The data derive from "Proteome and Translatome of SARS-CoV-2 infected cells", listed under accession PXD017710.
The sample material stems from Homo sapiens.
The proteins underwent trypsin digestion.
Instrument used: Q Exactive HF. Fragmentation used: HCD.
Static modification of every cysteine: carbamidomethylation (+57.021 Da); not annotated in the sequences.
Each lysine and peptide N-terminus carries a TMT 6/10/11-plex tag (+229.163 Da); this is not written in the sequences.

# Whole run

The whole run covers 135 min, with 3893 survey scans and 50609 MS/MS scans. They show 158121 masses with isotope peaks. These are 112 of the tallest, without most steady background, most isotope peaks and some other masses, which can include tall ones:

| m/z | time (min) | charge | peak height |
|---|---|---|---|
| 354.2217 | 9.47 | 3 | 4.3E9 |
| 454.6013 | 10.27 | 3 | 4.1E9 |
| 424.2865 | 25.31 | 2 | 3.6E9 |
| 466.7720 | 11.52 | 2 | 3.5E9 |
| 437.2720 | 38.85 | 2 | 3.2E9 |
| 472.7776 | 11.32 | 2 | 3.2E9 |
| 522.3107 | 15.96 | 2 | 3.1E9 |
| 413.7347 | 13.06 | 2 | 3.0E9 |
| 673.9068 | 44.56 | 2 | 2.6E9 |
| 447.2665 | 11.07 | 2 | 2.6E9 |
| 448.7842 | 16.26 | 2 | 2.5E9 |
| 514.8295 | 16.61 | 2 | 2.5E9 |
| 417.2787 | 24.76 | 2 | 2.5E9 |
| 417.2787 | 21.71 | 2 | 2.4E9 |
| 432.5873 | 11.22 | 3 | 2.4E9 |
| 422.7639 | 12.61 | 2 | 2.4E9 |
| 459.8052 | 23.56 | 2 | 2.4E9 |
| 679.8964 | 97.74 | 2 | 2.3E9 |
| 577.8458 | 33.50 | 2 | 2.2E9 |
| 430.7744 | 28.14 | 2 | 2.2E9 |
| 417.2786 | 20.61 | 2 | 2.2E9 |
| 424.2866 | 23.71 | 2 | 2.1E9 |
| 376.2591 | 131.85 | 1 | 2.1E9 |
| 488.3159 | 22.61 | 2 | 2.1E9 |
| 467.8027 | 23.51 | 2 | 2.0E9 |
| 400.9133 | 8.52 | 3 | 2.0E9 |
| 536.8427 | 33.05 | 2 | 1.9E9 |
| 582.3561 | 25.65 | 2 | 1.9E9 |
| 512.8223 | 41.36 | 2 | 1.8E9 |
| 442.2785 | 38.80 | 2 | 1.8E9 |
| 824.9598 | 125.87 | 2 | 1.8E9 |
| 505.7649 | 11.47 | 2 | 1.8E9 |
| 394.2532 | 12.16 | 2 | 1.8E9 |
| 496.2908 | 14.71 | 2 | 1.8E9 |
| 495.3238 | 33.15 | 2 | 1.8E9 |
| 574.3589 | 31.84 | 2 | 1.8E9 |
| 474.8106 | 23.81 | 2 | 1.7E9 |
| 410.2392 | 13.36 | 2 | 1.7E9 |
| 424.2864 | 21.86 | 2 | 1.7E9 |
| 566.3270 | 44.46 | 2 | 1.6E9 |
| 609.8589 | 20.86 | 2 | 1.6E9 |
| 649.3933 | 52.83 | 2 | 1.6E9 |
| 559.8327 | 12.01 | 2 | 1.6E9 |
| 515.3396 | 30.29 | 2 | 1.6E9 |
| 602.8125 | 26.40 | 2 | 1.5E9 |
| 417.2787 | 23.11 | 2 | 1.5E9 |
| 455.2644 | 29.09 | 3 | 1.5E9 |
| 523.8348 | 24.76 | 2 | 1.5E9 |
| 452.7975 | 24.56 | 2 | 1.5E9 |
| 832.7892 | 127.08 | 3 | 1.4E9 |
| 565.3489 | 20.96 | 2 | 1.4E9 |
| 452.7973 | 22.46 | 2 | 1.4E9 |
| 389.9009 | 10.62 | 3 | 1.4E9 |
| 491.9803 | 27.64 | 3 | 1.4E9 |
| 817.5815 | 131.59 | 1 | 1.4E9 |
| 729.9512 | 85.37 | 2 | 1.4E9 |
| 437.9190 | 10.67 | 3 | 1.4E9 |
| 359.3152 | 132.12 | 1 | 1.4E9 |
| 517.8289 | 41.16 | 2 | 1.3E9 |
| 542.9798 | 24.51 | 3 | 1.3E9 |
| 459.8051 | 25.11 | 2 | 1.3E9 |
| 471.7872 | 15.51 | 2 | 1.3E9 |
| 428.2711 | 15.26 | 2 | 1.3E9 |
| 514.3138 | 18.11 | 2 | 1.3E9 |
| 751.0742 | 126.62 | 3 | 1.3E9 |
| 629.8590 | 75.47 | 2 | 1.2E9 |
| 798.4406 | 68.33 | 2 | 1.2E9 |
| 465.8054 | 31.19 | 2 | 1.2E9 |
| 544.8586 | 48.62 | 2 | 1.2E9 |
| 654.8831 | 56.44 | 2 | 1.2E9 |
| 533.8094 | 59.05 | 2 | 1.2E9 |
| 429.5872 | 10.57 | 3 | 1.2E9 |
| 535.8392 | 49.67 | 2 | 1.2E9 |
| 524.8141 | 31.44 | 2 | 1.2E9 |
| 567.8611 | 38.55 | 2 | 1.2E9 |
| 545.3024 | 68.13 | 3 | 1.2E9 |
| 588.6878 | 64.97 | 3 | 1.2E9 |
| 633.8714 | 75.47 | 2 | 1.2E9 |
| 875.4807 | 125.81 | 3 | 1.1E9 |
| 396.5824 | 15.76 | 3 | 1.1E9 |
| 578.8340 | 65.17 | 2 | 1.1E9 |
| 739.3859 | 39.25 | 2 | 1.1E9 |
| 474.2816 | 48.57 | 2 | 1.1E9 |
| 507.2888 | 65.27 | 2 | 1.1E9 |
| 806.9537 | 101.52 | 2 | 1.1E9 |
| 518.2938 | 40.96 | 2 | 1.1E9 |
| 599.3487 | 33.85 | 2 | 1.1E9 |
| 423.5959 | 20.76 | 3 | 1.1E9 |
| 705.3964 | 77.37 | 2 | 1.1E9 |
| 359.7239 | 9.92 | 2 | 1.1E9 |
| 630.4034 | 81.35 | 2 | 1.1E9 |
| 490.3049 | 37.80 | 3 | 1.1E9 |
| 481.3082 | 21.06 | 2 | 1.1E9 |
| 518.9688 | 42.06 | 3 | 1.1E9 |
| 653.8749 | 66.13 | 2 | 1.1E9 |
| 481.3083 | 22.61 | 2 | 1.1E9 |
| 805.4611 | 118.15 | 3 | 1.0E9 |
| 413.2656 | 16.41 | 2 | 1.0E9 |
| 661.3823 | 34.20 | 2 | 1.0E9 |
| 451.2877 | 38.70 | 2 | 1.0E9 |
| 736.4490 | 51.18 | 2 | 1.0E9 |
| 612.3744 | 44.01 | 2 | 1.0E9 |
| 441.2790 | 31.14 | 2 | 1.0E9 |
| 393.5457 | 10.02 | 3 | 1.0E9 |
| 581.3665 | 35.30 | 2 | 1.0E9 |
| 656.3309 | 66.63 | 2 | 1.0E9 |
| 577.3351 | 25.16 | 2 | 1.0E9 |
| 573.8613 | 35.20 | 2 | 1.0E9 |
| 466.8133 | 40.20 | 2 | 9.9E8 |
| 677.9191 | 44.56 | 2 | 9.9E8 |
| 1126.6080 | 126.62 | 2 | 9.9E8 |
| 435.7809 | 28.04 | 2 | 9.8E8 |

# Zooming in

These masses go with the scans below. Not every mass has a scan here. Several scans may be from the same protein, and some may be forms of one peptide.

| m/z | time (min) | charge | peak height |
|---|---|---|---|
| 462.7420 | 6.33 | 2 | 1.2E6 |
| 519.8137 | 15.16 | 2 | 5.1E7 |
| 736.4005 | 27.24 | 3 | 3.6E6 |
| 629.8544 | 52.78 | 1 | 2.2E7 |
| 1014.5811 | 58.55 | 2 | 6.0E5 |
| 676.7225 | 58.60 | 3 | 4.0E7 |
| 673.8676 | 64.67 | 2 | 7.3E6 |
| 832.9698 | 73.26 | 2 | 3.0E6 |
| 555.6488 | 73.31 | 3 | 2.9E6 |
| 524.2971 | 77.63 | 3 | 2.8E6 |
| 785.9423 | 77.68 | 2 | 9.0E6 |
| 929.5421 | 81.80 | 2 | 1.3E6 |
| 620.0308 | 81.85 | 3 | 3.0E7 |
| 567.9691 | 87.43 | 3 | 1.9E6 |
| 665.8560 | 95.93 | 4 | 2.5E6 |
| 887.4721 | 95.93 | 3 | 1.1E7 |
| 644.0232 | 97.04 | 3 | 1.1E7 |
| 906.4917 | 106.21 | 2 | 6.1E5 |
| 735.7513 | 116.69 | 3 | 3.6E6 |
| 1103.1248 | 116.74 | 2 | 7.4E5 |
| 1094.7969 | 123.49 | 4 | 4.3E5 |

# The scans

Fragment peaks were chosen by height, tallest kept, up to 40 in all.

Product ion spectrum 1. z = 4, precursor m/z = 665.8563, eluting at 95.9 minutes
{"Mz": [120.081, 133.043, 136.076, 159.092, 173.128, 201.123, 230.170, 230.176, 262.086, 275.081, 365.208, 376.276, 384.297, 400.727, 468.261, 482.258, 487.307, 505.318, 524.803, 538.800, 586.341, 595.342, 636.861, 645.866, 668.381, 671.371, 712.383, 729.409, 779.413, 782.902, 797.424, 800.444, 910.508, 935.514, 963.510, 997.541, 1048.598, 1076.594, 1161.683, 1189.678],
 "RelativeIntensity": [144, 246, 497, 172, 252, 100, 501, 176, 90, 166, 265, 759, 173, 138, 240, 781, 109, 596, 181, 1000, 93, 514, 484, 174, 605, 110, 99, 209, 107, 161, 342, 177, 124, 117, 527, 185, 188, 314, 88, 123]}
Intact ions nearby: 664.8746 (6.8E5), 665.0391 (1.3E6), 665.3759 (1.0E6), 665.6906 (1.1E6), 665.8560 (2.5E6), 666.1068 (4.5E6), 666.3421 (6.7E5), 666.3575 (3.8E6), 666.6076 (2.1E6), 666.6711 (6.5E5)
Ion assignments:
376.276 y1 +K
505.318 y2 +E
668.381 y3 +Y
797.424 y4 +E
910.508 y5 +L
997.541 y6 +S
729.409 b4
365.208 b4++
800.444 b5 +A
400.727 b5++
963.510 b6 +Y
482.258 b6++
1076.594 b7 +I
538.800 b7++
1189.678 b8 +L
595.342 b8++
645.866 b9++ +T
782.902 b11++ +CN
487.307 y2-H2O
779.413 y4-H2O
712.383 b4-NH3
586.341 b8-H2O++
636.861 b9-H2O++
935.514 a6
1048.598 a7
1161.683 a8
173.128 internal-SL-CO
201.123 internal-SL
262.086 internal-TC
275.081 internal-CN
133.043 imm C(cam)
136.076 imm Y
230.170 cleaved tag
Possible identities:
- RVEDAYILTCNVSLEYEK (prob. 0.99)
Source protein: T-complex protein 1 subunit zeta (CCT6A, P40227)

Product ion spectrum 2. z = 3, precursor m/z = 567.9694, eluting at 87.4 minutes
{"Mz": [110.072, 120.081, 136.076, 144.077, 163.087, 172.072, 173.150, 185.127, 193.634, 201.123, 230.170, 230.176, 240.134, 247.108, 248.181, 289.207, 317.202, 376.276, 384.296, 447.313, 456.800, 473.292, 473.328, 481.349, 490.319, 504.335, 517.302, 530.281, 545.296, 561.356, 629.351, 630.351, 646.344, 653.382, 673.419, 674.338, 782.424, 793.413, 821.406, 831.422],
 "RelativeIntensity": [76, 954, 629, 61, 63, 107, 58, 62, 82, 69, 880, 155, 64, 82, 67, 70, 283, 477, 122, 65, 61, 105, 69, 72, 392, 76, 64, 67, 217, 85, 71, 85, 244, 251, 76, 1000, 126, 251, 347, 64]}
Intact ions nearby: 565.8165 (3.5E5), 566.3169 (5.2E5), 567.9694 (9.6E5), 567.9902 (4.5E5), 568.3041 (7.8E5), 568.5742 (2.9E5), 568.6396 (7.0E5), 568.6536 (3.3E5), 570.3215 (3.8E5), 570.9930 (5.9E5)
Ion assignments:
376.276 y1 +K
490.319 y2 +N
653.382 y3 +Y
782.424 y4 +E
317.202 b1 +S
545.296 b3 +PM
674.338 b4 +E
821.406 b5 +F
473.292 y2-NH3
289.207 a1
517.302 a3
646.344 a4
793.413 a5
120.081 imm F
136.076 imm Y
230.170 cleaved tag
Possible identities:
- SPMEFVEYNK (prob. 0.99)
Source protein: 1-phosphatidylinositol 4,5-bisphosphate phosphodiesterase beta-3 (PLCB3, Q01970)

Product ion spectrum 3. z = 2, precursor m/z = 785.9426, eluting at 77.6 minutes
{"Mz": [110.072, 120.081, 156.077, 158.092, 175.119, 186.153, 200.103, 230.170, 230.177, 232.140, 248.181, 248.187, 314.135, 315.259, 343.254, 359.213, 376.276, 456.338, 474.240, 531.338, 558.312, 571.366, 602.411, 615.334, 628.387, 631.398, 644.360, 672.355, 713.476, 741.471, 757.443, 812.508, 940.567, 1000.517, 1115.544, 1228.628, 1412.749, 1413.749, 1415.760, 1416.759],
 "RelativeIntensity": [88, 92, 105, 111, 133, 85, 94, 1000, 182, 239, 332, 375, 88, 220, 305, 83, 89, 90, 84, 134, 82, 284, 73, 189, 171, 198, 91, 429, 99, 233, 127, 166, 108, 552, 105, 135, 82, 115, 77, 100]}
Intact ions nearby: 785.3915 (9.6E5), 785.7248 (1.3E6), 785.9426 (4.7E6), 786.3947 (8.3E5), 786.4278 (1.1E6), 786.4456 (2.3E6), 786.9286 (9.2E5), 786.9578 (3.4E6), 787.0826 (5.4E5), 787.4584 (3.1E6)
Ion assignments:
175.119 y1 +R
232.140 y2 +G
1000.517 y10
1115.544 y11 +D
1228.628 y12 +L
343.254 b1 +L
456.338 b2 +L
571.366 b3 +D
628.387 b4 +G
741.471 b5 +L
812.508 b6 +A
940.567 b7 +Q
158.092 y1-NH3
315.259 a1
713.476 a5
230.170 cleaved tag
Possible identities:
- LLDGLAQAQAEGR (prob. 0.99)
Source protein: 1-phosphatidylinositol 4,5-bisphosphate phosphodiesterase beta-3 (PLCB3, Q01970)

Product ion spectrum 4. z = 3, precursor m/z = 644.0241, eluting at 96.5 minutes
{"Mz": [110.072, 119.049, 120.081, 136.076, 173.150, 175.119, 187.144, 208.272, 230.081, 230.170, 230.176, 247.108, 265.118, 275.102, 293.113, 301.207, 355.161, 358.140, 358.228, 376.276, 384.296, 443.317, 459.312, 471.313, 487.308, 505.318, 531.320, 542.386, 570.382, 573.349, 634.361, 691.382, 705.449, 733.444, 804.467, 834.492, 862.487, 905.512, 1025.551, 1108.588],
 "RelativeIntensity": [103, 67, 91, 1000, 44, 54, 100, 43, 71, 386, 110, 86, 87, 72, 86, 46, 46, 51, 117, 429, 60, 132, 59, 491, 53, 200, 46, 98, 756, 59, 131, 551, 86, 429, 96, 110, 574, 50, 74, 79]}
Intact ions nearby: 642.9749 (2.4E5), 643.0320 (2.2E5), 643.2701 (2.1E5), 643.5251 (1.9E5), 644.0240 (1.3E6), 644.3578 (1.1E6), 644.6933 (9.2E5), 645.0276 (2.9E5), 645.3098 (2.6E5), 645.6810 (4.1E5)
Ion assignments:
376.276 y1 +K
505.318 y2 +E
634.361 y3 +E
691.382 y4 +G
804.467 y5 +L
905.512 y6 +T
301.207 b1 +A
358.228 b2 +G
471.313 b3 +L
570.382 b4 +V
733.444 b5 +Y
862.487 b6 +E
1025.551 b7 +Y
487.308 y2-H2O
1108.588 b8-H2O
443.317 a3
542.386 a4
705.449 a5
834.492 a6
247.108 internal-YT-H2O
265.118 internal-YT
275.102 internal-YE-H2O
293.113 internal-YE
136.076 imm Y
230.170 cleaved tag
Possible identities:
- AGLVYEYTLGEEK (prob. 0.99)
Source protein: T-complex protein 1 subunit zeta (CCT6A, P40227) (or a close relative)

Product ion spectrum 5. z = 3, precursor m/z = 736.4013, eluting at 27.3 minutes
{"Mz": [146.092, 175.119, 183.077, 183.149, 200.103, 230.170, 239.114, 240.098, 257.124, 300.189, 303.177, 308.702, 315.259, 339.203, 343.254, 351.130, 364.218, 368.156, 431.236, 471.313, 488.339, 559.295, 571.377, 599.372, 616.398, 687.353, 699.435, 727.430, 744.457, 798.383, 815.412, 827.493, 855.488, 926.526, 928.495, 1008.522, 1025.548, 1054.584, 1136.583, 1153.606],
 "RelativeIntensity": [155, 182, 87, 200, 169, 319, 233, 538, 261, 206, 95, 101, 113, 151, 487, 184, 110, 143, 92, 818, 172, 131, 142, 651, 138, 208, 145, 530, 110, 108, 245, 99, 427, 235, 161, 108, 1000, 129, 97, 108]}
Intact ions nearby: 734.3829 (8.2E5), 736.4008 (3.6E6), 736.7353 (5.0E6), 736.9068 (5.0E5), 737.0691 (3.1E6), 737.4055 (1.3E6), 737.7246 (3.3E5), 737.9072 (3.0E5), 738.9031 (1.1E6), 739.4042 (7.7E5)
Ion assignments:
175.119 y1 +R
303.177 y2 +Q
431.236 y3 +Q
559.295 y4 +Q
687.353 y5 +Q
815.412 y6 +Q
928.495 y7 +L
1025.548 y8 +P
1153.606 y9 +Q
343.254 b1 +L
471.313 b2 +Q
599.372 b3 +Q
727.430 b4 +Q
855.488 b5 +Q
926.526 b6 +A
1054.584 b7 +Q
798.383 y6-NH3
1008.522 y8-NH3
1136.583 y9-NH3
315.259 a1
571.377 a3
699.435 a4
827.493 a5
200.103 internal-QA
257.124 internal-QQ
339.203 internal-QPL
230.170 cleaved tag
Possible identities:
- LQQQQAQQPLQQQQQR (prob. 0.99)
Source protein: Integrator complex subunit 7 (INTS7, Q9NVH2)

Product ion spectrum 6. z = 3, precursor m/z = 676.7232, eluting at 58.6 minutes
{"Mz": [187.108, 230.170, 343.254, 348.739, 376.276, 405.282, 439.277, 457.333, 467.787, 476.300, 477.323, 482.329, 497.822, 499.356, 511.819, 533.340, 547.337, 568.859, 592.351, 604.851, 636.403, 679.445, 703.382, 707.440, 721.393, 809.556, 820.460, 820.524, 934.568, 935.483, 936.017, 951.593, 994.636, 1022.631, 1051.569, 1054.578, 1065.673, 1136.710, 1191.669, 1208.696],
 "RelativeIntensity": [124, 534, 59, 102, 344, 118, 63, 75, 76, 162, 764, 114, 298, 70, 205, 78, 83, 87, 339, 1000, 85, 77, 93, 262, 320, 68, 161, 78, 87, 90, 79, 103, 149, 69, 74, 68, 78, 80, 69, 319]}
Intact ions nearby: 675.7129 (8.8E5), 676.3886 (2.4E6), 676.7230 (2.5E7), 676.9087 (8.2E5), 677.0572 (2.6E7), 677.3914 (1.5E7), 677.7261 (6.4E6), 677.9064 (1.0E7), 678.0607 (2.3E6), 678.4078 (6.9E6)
Ion assignments:
376.276 y1 +K
477.323 y2 +T
592.351 y3 +D
721.393 y4 +E
820.460 y5 +V
935.483 y6 +D
343.254 b1 +L
499.356 b2 +R
951.593 b8
476.300 b8++
1022.631 b9 +A
511.819 b9++
547.337 b10++ +A
1208.696 b11 +D
604.851 b11++
703.382 y4-H2O
482.329 b2-NH3
636.403 b4-NH3
707.440 b5-NH3
820.524 b6-NH3
439.277 b7-NH3++
934.568 b8-NH3
467.787 b8-NH3++
1191.669 b11-NH3
994.636 a9
230.170 cleaved tag
Possible identities:
- LRPGALGGAADVEDTK (prob. 0.99)
Source protein: 1-phosphatidylinositol 4,5-bisphosphate phosphodiesterase beta-3 (PLCB3, Q01970)

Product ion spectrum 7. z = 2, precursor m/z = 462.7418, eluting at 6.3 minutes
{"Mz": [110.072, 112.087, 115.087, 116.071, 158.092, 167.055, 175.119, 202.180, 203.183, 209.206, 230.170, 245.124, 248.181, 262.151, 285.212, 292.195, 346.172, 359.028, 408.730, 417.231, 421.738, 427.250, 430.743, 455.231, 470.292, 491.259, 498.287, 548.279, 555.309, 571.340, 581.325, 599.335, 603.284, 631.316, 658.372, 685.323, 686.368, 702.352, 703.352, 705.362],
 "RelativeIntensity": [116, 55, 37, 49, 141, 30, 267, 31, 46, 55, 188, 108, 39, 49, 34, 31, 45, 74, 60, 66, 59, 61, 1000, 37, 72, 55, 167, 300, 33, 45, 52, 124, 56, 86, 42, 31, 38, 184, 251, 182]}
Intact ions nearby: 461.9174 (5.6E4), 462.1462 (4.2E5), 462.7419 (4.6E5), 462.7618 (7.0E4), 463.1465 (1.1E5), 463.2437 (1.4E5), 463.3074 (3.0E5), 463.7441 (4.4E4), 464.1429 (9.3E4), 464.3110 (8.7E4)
Ion assignments:
175.119 y1 +R
262.151 y2 +S
491.259 y5 +GAT
548.279 y6 +G
158.092 y1-NH3
245.124 y2-NH3
346.172 y3-NH3
427.250 b3-CH4SO
498.287 b4-CH4SO
599.335 b5-CH4SO
686.368 b6-CH4SO
430.743 p-CH4SO++
112.087 imm R-NH3
230.170 cleaved tag
Possible identities:
- M[+15.9949]GGATSR (prob. 0.99)
Source protein: Myotubularin (MTM1, Q13496)

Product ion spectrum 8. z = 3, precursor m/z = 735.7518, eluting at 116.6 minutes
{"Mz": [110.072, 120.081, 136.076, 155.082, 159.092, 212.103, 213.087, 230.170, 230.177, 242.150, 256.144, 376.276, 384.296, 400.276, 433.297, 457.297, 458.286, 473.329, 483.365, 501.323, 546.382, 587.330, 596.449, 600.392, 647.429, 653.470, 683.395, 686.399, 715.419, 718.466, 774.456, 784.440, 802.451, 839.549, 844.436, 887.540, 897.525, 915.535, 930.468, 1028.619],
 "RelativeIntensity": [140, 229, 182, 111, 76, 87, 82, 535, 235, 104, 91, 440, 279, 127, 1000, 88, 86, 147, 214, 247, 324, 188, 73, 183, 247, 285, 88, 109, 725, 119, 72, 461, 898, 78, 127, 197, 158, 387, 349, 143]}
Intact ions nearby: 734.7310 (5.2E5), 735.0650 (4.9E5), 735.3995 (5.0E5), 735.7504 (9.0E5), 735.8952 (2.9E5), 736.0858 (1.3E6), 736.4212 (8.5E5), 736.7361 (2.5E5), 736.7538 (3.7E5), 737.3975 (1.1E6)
Ion assignments:
376.276 y1 +K
433.297 y2 +G
546.382 y3 +L
647.429 y4 +T
718.466 y5 +A
400.276 b2 +GL
501.323 b3 +T
600.392 b4 +V
715.419 b5 +D
802.451 b6 +S
915.535 b7 +I
1028.619 b8 +L
784.440 b6-H2O
897.525 b7-H2O
473.329 a3
774.456 a6
887.540 a7
242.150 internal-LQ
230.170 cleaved tag
Possible identities:
- GLTVDSILQTDDATLGK (prob. 0.99)
Source protein: Endonuclease III-like protein 1 (NTHL1, P78549)

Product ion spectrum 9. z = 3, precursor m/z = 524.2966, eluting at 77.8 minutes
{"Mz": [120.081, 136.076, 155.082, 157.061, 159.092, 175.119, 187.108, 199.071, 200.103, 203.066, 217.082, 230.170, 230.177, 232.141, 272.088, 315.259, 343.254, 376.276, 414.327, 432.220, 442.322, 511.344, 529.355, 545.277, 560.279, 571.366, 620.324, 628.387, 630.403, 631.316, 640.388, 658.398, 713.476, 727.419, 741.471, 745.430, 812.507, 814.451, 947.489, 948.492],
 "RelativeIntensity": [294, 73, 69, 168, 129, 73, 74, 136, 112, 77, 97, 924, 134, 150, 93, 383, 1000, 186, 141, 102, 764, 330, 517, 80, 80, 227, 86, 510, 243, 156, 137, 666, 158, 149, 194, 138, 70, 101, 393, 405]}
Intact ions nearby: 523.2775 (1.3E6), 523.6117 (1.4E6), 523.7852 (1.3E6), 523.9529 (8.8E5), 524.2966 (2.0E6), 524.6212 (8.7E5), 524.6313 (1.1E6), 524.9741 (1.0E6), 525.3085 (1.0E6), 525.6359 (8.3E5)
Same neutral mass as scan 3, in a different charge state and at about the same time. The peaks in common include that scan's b1, b3, b4, b5, b6, y1 and y2.
Ion assignments:
175.119 y1 +R
232.141 y2 +G
432.220 y4 +AE
560.279 y5 +Q
631.316 y6 +A
343.254 b1 +L
571.366 b3 +LD
628.387 b4 +G
741.471 b5 +L
812.507 b6 +A
315.259 a1
713.476 a5
230.170 cleaved tag
Possible identities:
- LLDGLAQAQAEGR (prob. 0.99)
Source protein: 1-phosphatidylinositol 4,5-bisphosphate phosphodiesterase beta-3 (PLCB3, Q01970)

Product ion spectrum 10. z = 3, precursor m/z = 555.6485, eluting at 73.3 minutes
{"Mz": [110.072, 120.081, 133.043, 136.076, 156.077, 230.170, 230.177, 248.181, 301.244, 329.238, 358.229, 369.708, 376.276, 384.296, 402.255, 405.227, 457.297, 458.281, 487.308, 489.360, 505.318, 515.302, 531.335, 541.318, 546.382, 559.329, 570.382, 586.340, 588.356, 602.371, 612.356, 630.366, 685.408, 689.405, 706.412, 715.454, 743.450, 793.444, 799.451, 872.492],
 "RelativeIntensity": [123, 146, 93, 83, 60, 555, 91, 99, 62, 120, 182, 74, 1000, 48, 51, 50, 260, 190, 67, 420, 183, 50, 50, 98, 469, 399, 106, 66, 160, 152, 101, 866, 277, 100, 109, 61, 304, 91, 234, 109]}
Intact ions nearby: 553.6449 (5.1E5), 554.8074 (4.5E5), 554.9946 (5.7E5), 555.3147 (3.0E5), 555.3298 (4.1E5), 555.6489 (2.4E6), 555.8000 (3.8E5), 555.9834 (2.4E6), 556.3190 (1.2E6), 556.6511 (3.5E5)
Ion assignments:
376.276 y1 +K
489.360 y2 +L
546.382 y3 +G
706.412 y4 +C
793.444 y5 +S
329.238 b1 +V
458.281 b2 +E
559.329 b3 +T
630.366 b4 +A
743.450 b5 +L
872.492 b6 +E
541.318 b3-H2O
612.356 b4-H2O
301.244 a1
531.335 a3
602.371 a4
715.454 a5
133.043 imm C(cam)
230.170 cleaved tag
Possible identities:
- VETALESCGLK (prob. 0.99)
Source protein: 1-phosphatidylinositol 4,5-bisphosphate phosphodiesterase beta-3 (PLCB3, Q01970)

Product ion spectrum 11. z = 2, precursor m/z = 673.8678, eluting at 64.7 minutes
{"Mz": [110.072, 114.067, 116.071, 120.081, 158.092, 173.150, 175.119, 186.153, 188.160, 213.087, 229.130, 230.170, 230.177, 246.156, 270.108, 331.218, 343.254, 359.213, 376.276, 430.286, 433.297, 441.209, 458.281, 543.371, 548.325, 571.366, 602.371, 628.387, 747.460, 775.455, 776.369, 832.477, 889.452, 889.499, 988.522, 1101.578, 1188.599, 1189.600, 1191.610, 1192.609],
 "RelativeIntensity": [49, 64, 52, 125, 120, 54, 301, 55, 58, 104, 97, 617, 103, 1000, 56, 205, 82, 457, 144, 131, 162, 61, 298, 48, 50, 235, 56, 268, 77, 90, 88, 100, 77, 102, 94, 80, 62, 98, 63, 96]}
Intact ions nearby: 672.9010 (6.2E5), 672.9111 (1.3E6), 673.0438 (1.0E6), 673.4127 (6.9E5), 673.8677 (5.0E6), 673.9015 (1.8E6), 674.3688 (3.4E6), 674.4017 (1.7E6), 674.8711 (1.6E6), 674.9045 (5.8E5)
Ion assignments:
175.119 y1 +R
246.156 y2 +A
776.369 y8
889.452 y9 +L
988.522 y10 +V
359.213 b1 +E
458.281 b2 +V
571.366 b3 +L
628.387 b4 +G
775.455 b5 +F
832.477 b6 +G
889.499 b7 +G
1101.578 b9 +PD
158.092 y1-NH3
229.130 y2-NH3
441.209 y4-NH3
331.218 a1
430.286 a2
543.371 a3
747.460 a5
213.087 internal-PD
270.108 internal-GPD
120.081 imm F
230.170 cleaved tag
Possible identities:
- EVLGFGGPDAR (prob. 0.99)
Source protein: 1-phosphatidylinositol 4,5-bisphosphate phosphodiesterase beta-3 (PLCB3, Q01970)

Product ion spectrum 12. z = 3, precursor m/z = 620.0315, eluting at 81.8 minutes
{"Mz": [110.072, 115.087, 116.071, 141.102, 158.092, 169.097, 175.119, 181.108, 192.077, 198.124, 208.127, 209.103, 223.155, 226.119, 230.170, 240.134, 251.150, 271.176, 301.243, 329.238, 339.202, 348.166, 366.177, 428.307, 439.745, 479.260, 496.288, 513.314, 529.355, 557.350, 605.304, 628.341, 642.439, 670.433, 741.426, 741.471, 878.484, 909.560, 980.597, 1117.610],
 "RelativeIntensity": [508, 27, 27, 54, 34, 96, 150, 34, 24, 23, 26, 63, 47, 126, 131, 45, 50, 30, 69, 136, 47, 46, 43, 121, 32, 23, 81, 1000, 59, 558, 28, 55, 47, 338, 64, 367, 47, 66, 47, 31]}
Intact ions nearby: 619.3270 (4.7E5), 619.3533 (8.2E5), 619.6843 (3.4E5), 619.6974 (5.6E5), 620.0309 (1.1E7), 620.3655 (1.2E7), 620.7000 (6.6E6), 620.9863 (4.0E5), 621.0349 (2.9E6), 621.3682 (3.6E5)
Ion assignments:
175.119 y1 +R
513.314 y4 +PQL
628.341 y5 +D
741.426 y6 +L
878.484 y7 +H
439.745 y7++
1117.610 y10 +PAA
329.238 b1 +V
428.307 b2 +V
557.350 b3 +E
670.433 b4 +I
741.471 b5 +A
909.560 b7 +PA
980.597 b8 +A
158.092 y1-NH3
271.176 y2-NH3
496.288 y4-NH3
301.243 a1
529.355 a3
642.439 a4
141.102 internal-AP-CO
169.097 internal-AP
181.108 internal-AH-CO
198.124 internal-PQ-CO
209.103 internal-AH
223.155 internal-HL-CO
226.119 internal-PQ
240.134 internal-APA
251.150 internal-HL
339.202 internal-PQL
366.177 internal-HLD
605.304 internal-PAAHLD
110.072 imm H
230.170 cleaved tag
Possible identities:
- VVEIAPAAHLDPQLR (prob. 0.99)
Source protein: Pyruvate carboxylase, mitochondrial (PC, P11498)

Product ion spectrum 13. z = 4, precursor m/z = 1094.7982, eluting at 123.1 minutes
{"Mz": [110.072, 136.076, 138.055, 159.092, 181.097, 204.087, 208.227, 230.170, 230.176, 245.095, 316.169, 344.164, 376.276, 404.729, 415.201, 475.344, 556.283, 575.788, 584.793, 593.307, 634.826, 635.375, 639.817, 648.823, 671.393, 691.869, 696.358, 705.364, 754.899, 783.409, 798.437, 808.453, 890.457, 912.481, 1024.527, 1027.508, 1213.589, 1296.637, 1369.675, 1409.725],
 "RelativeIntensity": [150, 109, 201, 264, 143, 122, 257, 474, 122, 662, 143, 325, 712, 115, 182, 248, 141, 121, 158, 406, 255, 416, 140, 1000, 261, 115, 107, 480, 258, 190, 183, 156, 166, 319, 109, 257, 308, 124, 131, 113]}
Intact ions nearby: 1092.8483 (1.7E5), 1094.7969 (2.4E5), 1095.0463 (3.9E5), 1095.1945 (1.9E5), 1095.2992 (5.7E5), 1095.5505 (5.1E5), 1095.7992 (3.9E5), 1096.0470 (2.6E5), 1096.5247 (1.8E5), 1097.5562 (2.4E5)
Ion assignments:
376.276 y1 +K
475.344 y2 +V
635.375 y3 +C
798.437 y4 +Y
912.481 y5 +N
1027.508 y6 +D
1213.589 y7 +W
1369.675 y9 +GV
671.393 b4
808.453 b5 +H
404.729 b5++
1024.527 b7 +SE
556.283 b8++ +S
584.793 b9++ +G
1296.637 b10 +Q
648.823 b10++
1409.725 b11 +L
705.364 b11++
754.899 b12++ +V
783.409 b13++ +G
890.457 b15++ +VD
575.788 b9-H2O++
639.817 b10-H2O++
696.358 b11-H2O++
245.095 internal-PM[+15.9949]
344.164 internal-PM[+15.9949]V
415.201 internal-PM[+15.9949]VA
110.072 imm H
136.076 imm Y
159.092 imm W
230.170 cleaved tag
Possible identities:
- IQAEHSESGQLVGVDLNTGEPM[+15.9949]VAAEVGVWDNYCVK (prob. 0.99)
Source protein: T-complex protein 1 subunit zeta (CCT6A, P40227)

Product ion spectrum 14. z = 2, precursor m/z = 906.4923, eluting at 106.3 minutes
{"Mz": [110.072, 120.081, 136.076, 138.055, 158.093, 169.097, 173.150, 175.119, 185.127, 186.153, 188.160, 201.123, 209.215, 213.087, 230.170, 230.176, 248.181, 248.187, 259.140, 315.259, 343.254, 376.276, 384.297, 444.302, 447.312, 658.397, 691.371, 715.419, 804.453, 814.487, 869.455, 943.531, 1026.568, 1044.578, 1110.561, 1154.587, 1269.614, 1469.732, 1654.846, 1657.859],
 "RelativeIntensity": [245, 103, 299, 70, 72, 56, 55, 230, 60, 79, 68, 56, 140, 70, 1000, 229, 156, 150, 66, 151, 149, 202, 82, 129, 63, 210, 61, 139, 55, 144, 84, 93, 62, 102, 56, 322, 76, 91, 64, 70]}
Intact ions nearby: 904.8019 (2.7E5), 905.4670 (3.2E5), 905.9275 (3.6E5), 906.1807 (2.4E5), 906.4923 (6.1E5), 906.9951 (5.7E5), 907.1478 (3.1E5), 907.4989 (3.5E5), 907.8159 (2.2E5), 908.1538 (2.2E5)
Ion assignments:
175.119 y1 +R
869.455 y7
1154.587 y10 +GVE
1269.614 y11 +D
1469.732 y13 +TV
343.254 b1 +L
444.302 b2 +T
658.397 b4 +VD
715.419 b5 +G
814.487 b6 +V
943.531 b7 +E
1044.578 b8 +T
158.093 y1-NH3
259.140 y2-NH3
1026.568 b8-H2O
315.259 a1
201.123 internal-TV
136.076 imm Y
230.170 cleaved tag
Possible identities:
- LTVDGVETYMVVTR (prob. 0.99)
Source protein: Phosphatidylinositol 5-phosphate 4-kinase type-2 beta (PIP4K2B, P78356)

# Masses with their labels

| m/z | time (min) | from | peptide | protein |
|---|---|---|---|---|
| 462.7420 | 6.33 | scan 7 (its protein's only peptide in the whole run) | M[+15.9949]GGATSR | MTM1 (rests on one peptide) |
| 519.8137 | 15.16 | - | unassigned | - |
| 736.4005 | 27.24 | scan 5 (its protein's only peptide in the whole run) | LQQQQAQQPLQQQQQR | INTS7 (rests on one peptide) |
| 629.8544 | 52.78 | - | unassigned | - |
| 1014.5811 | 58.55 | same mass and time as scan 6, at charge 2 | LRPGALGGAADVEDTK | PLCB3 |
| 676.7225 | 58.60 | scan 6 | LRPGALGGAADVEDTK | PLCB3 |
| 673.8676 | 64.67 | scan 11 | EVLGFGGPDAR | PLCB3 |
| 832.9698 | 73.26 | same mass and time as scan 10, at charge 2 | VETALESCGLK | PLCB3 |
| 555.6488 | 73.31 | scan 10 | VETALESCGLK | PLCB3 |
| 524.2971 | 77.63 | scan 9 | LLDGLAQAQAEGR | PLCB3 |
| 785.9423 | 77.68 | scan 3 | LLDGLAQAQAEGR | PLCB3 |
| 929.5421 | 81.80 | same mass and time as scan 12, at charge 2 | VVEIAPAAHLDPQLR | PC |
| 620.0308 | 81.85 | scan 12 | VVEIAPAAHLDPQLR | PC |
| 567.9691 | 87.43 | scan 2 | SPMEFVEYNK | PLCB3 |
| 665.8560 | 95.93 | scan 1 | RVEDAYILTCNVSLEYEK | CCT6A |
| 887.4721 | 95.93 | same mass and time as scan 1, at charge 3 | RVEDAYILTCNVSLEYEK | CCT6A |
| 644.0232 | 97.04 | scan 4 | AGLVYEYTLGEEK | CCT6A (or a close relative) |
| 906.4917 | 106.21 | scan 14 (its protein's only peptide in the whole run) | LTVDGVETYMVVTR | PIP4K2B (rests on one peptide) |
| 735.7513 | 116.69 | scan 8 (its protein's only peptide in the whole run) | GLTVDSILQTDDATLGK | NTHL1 (rests on one peptide) |
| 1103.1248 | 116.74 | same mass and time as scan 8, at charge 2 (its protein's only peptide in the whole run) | GLTVDSILQTDDATLGK | NTHL1 (rests on one peptide) |
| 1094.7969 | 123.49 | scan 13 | IQAEHSESGQLVGVDLNTGEPM[+15.9949]VAAEVGVWDNYCVK | CCT6A |

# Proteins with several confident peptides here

- Scans 1, 4 and 13: 3 peptides of T-complex protein 1 subunit zeta (CCT6A, P40227). These scans cover residues 224-241, 347-359 and 466-501 of its 531 residues. 1 of the peptides could also come from a close relative.
- Scans 2, 3, 6, 9, 10 and 11: 5 peptides of 1-phosphatidylinositol 4,5-bisphosphate phosphodiesterase beta-3 (PLCB3, Q01970). These scans cover residues 88-98, 186-196, 632-641, 992-1004 and 1007-1022 of its 1234 residues.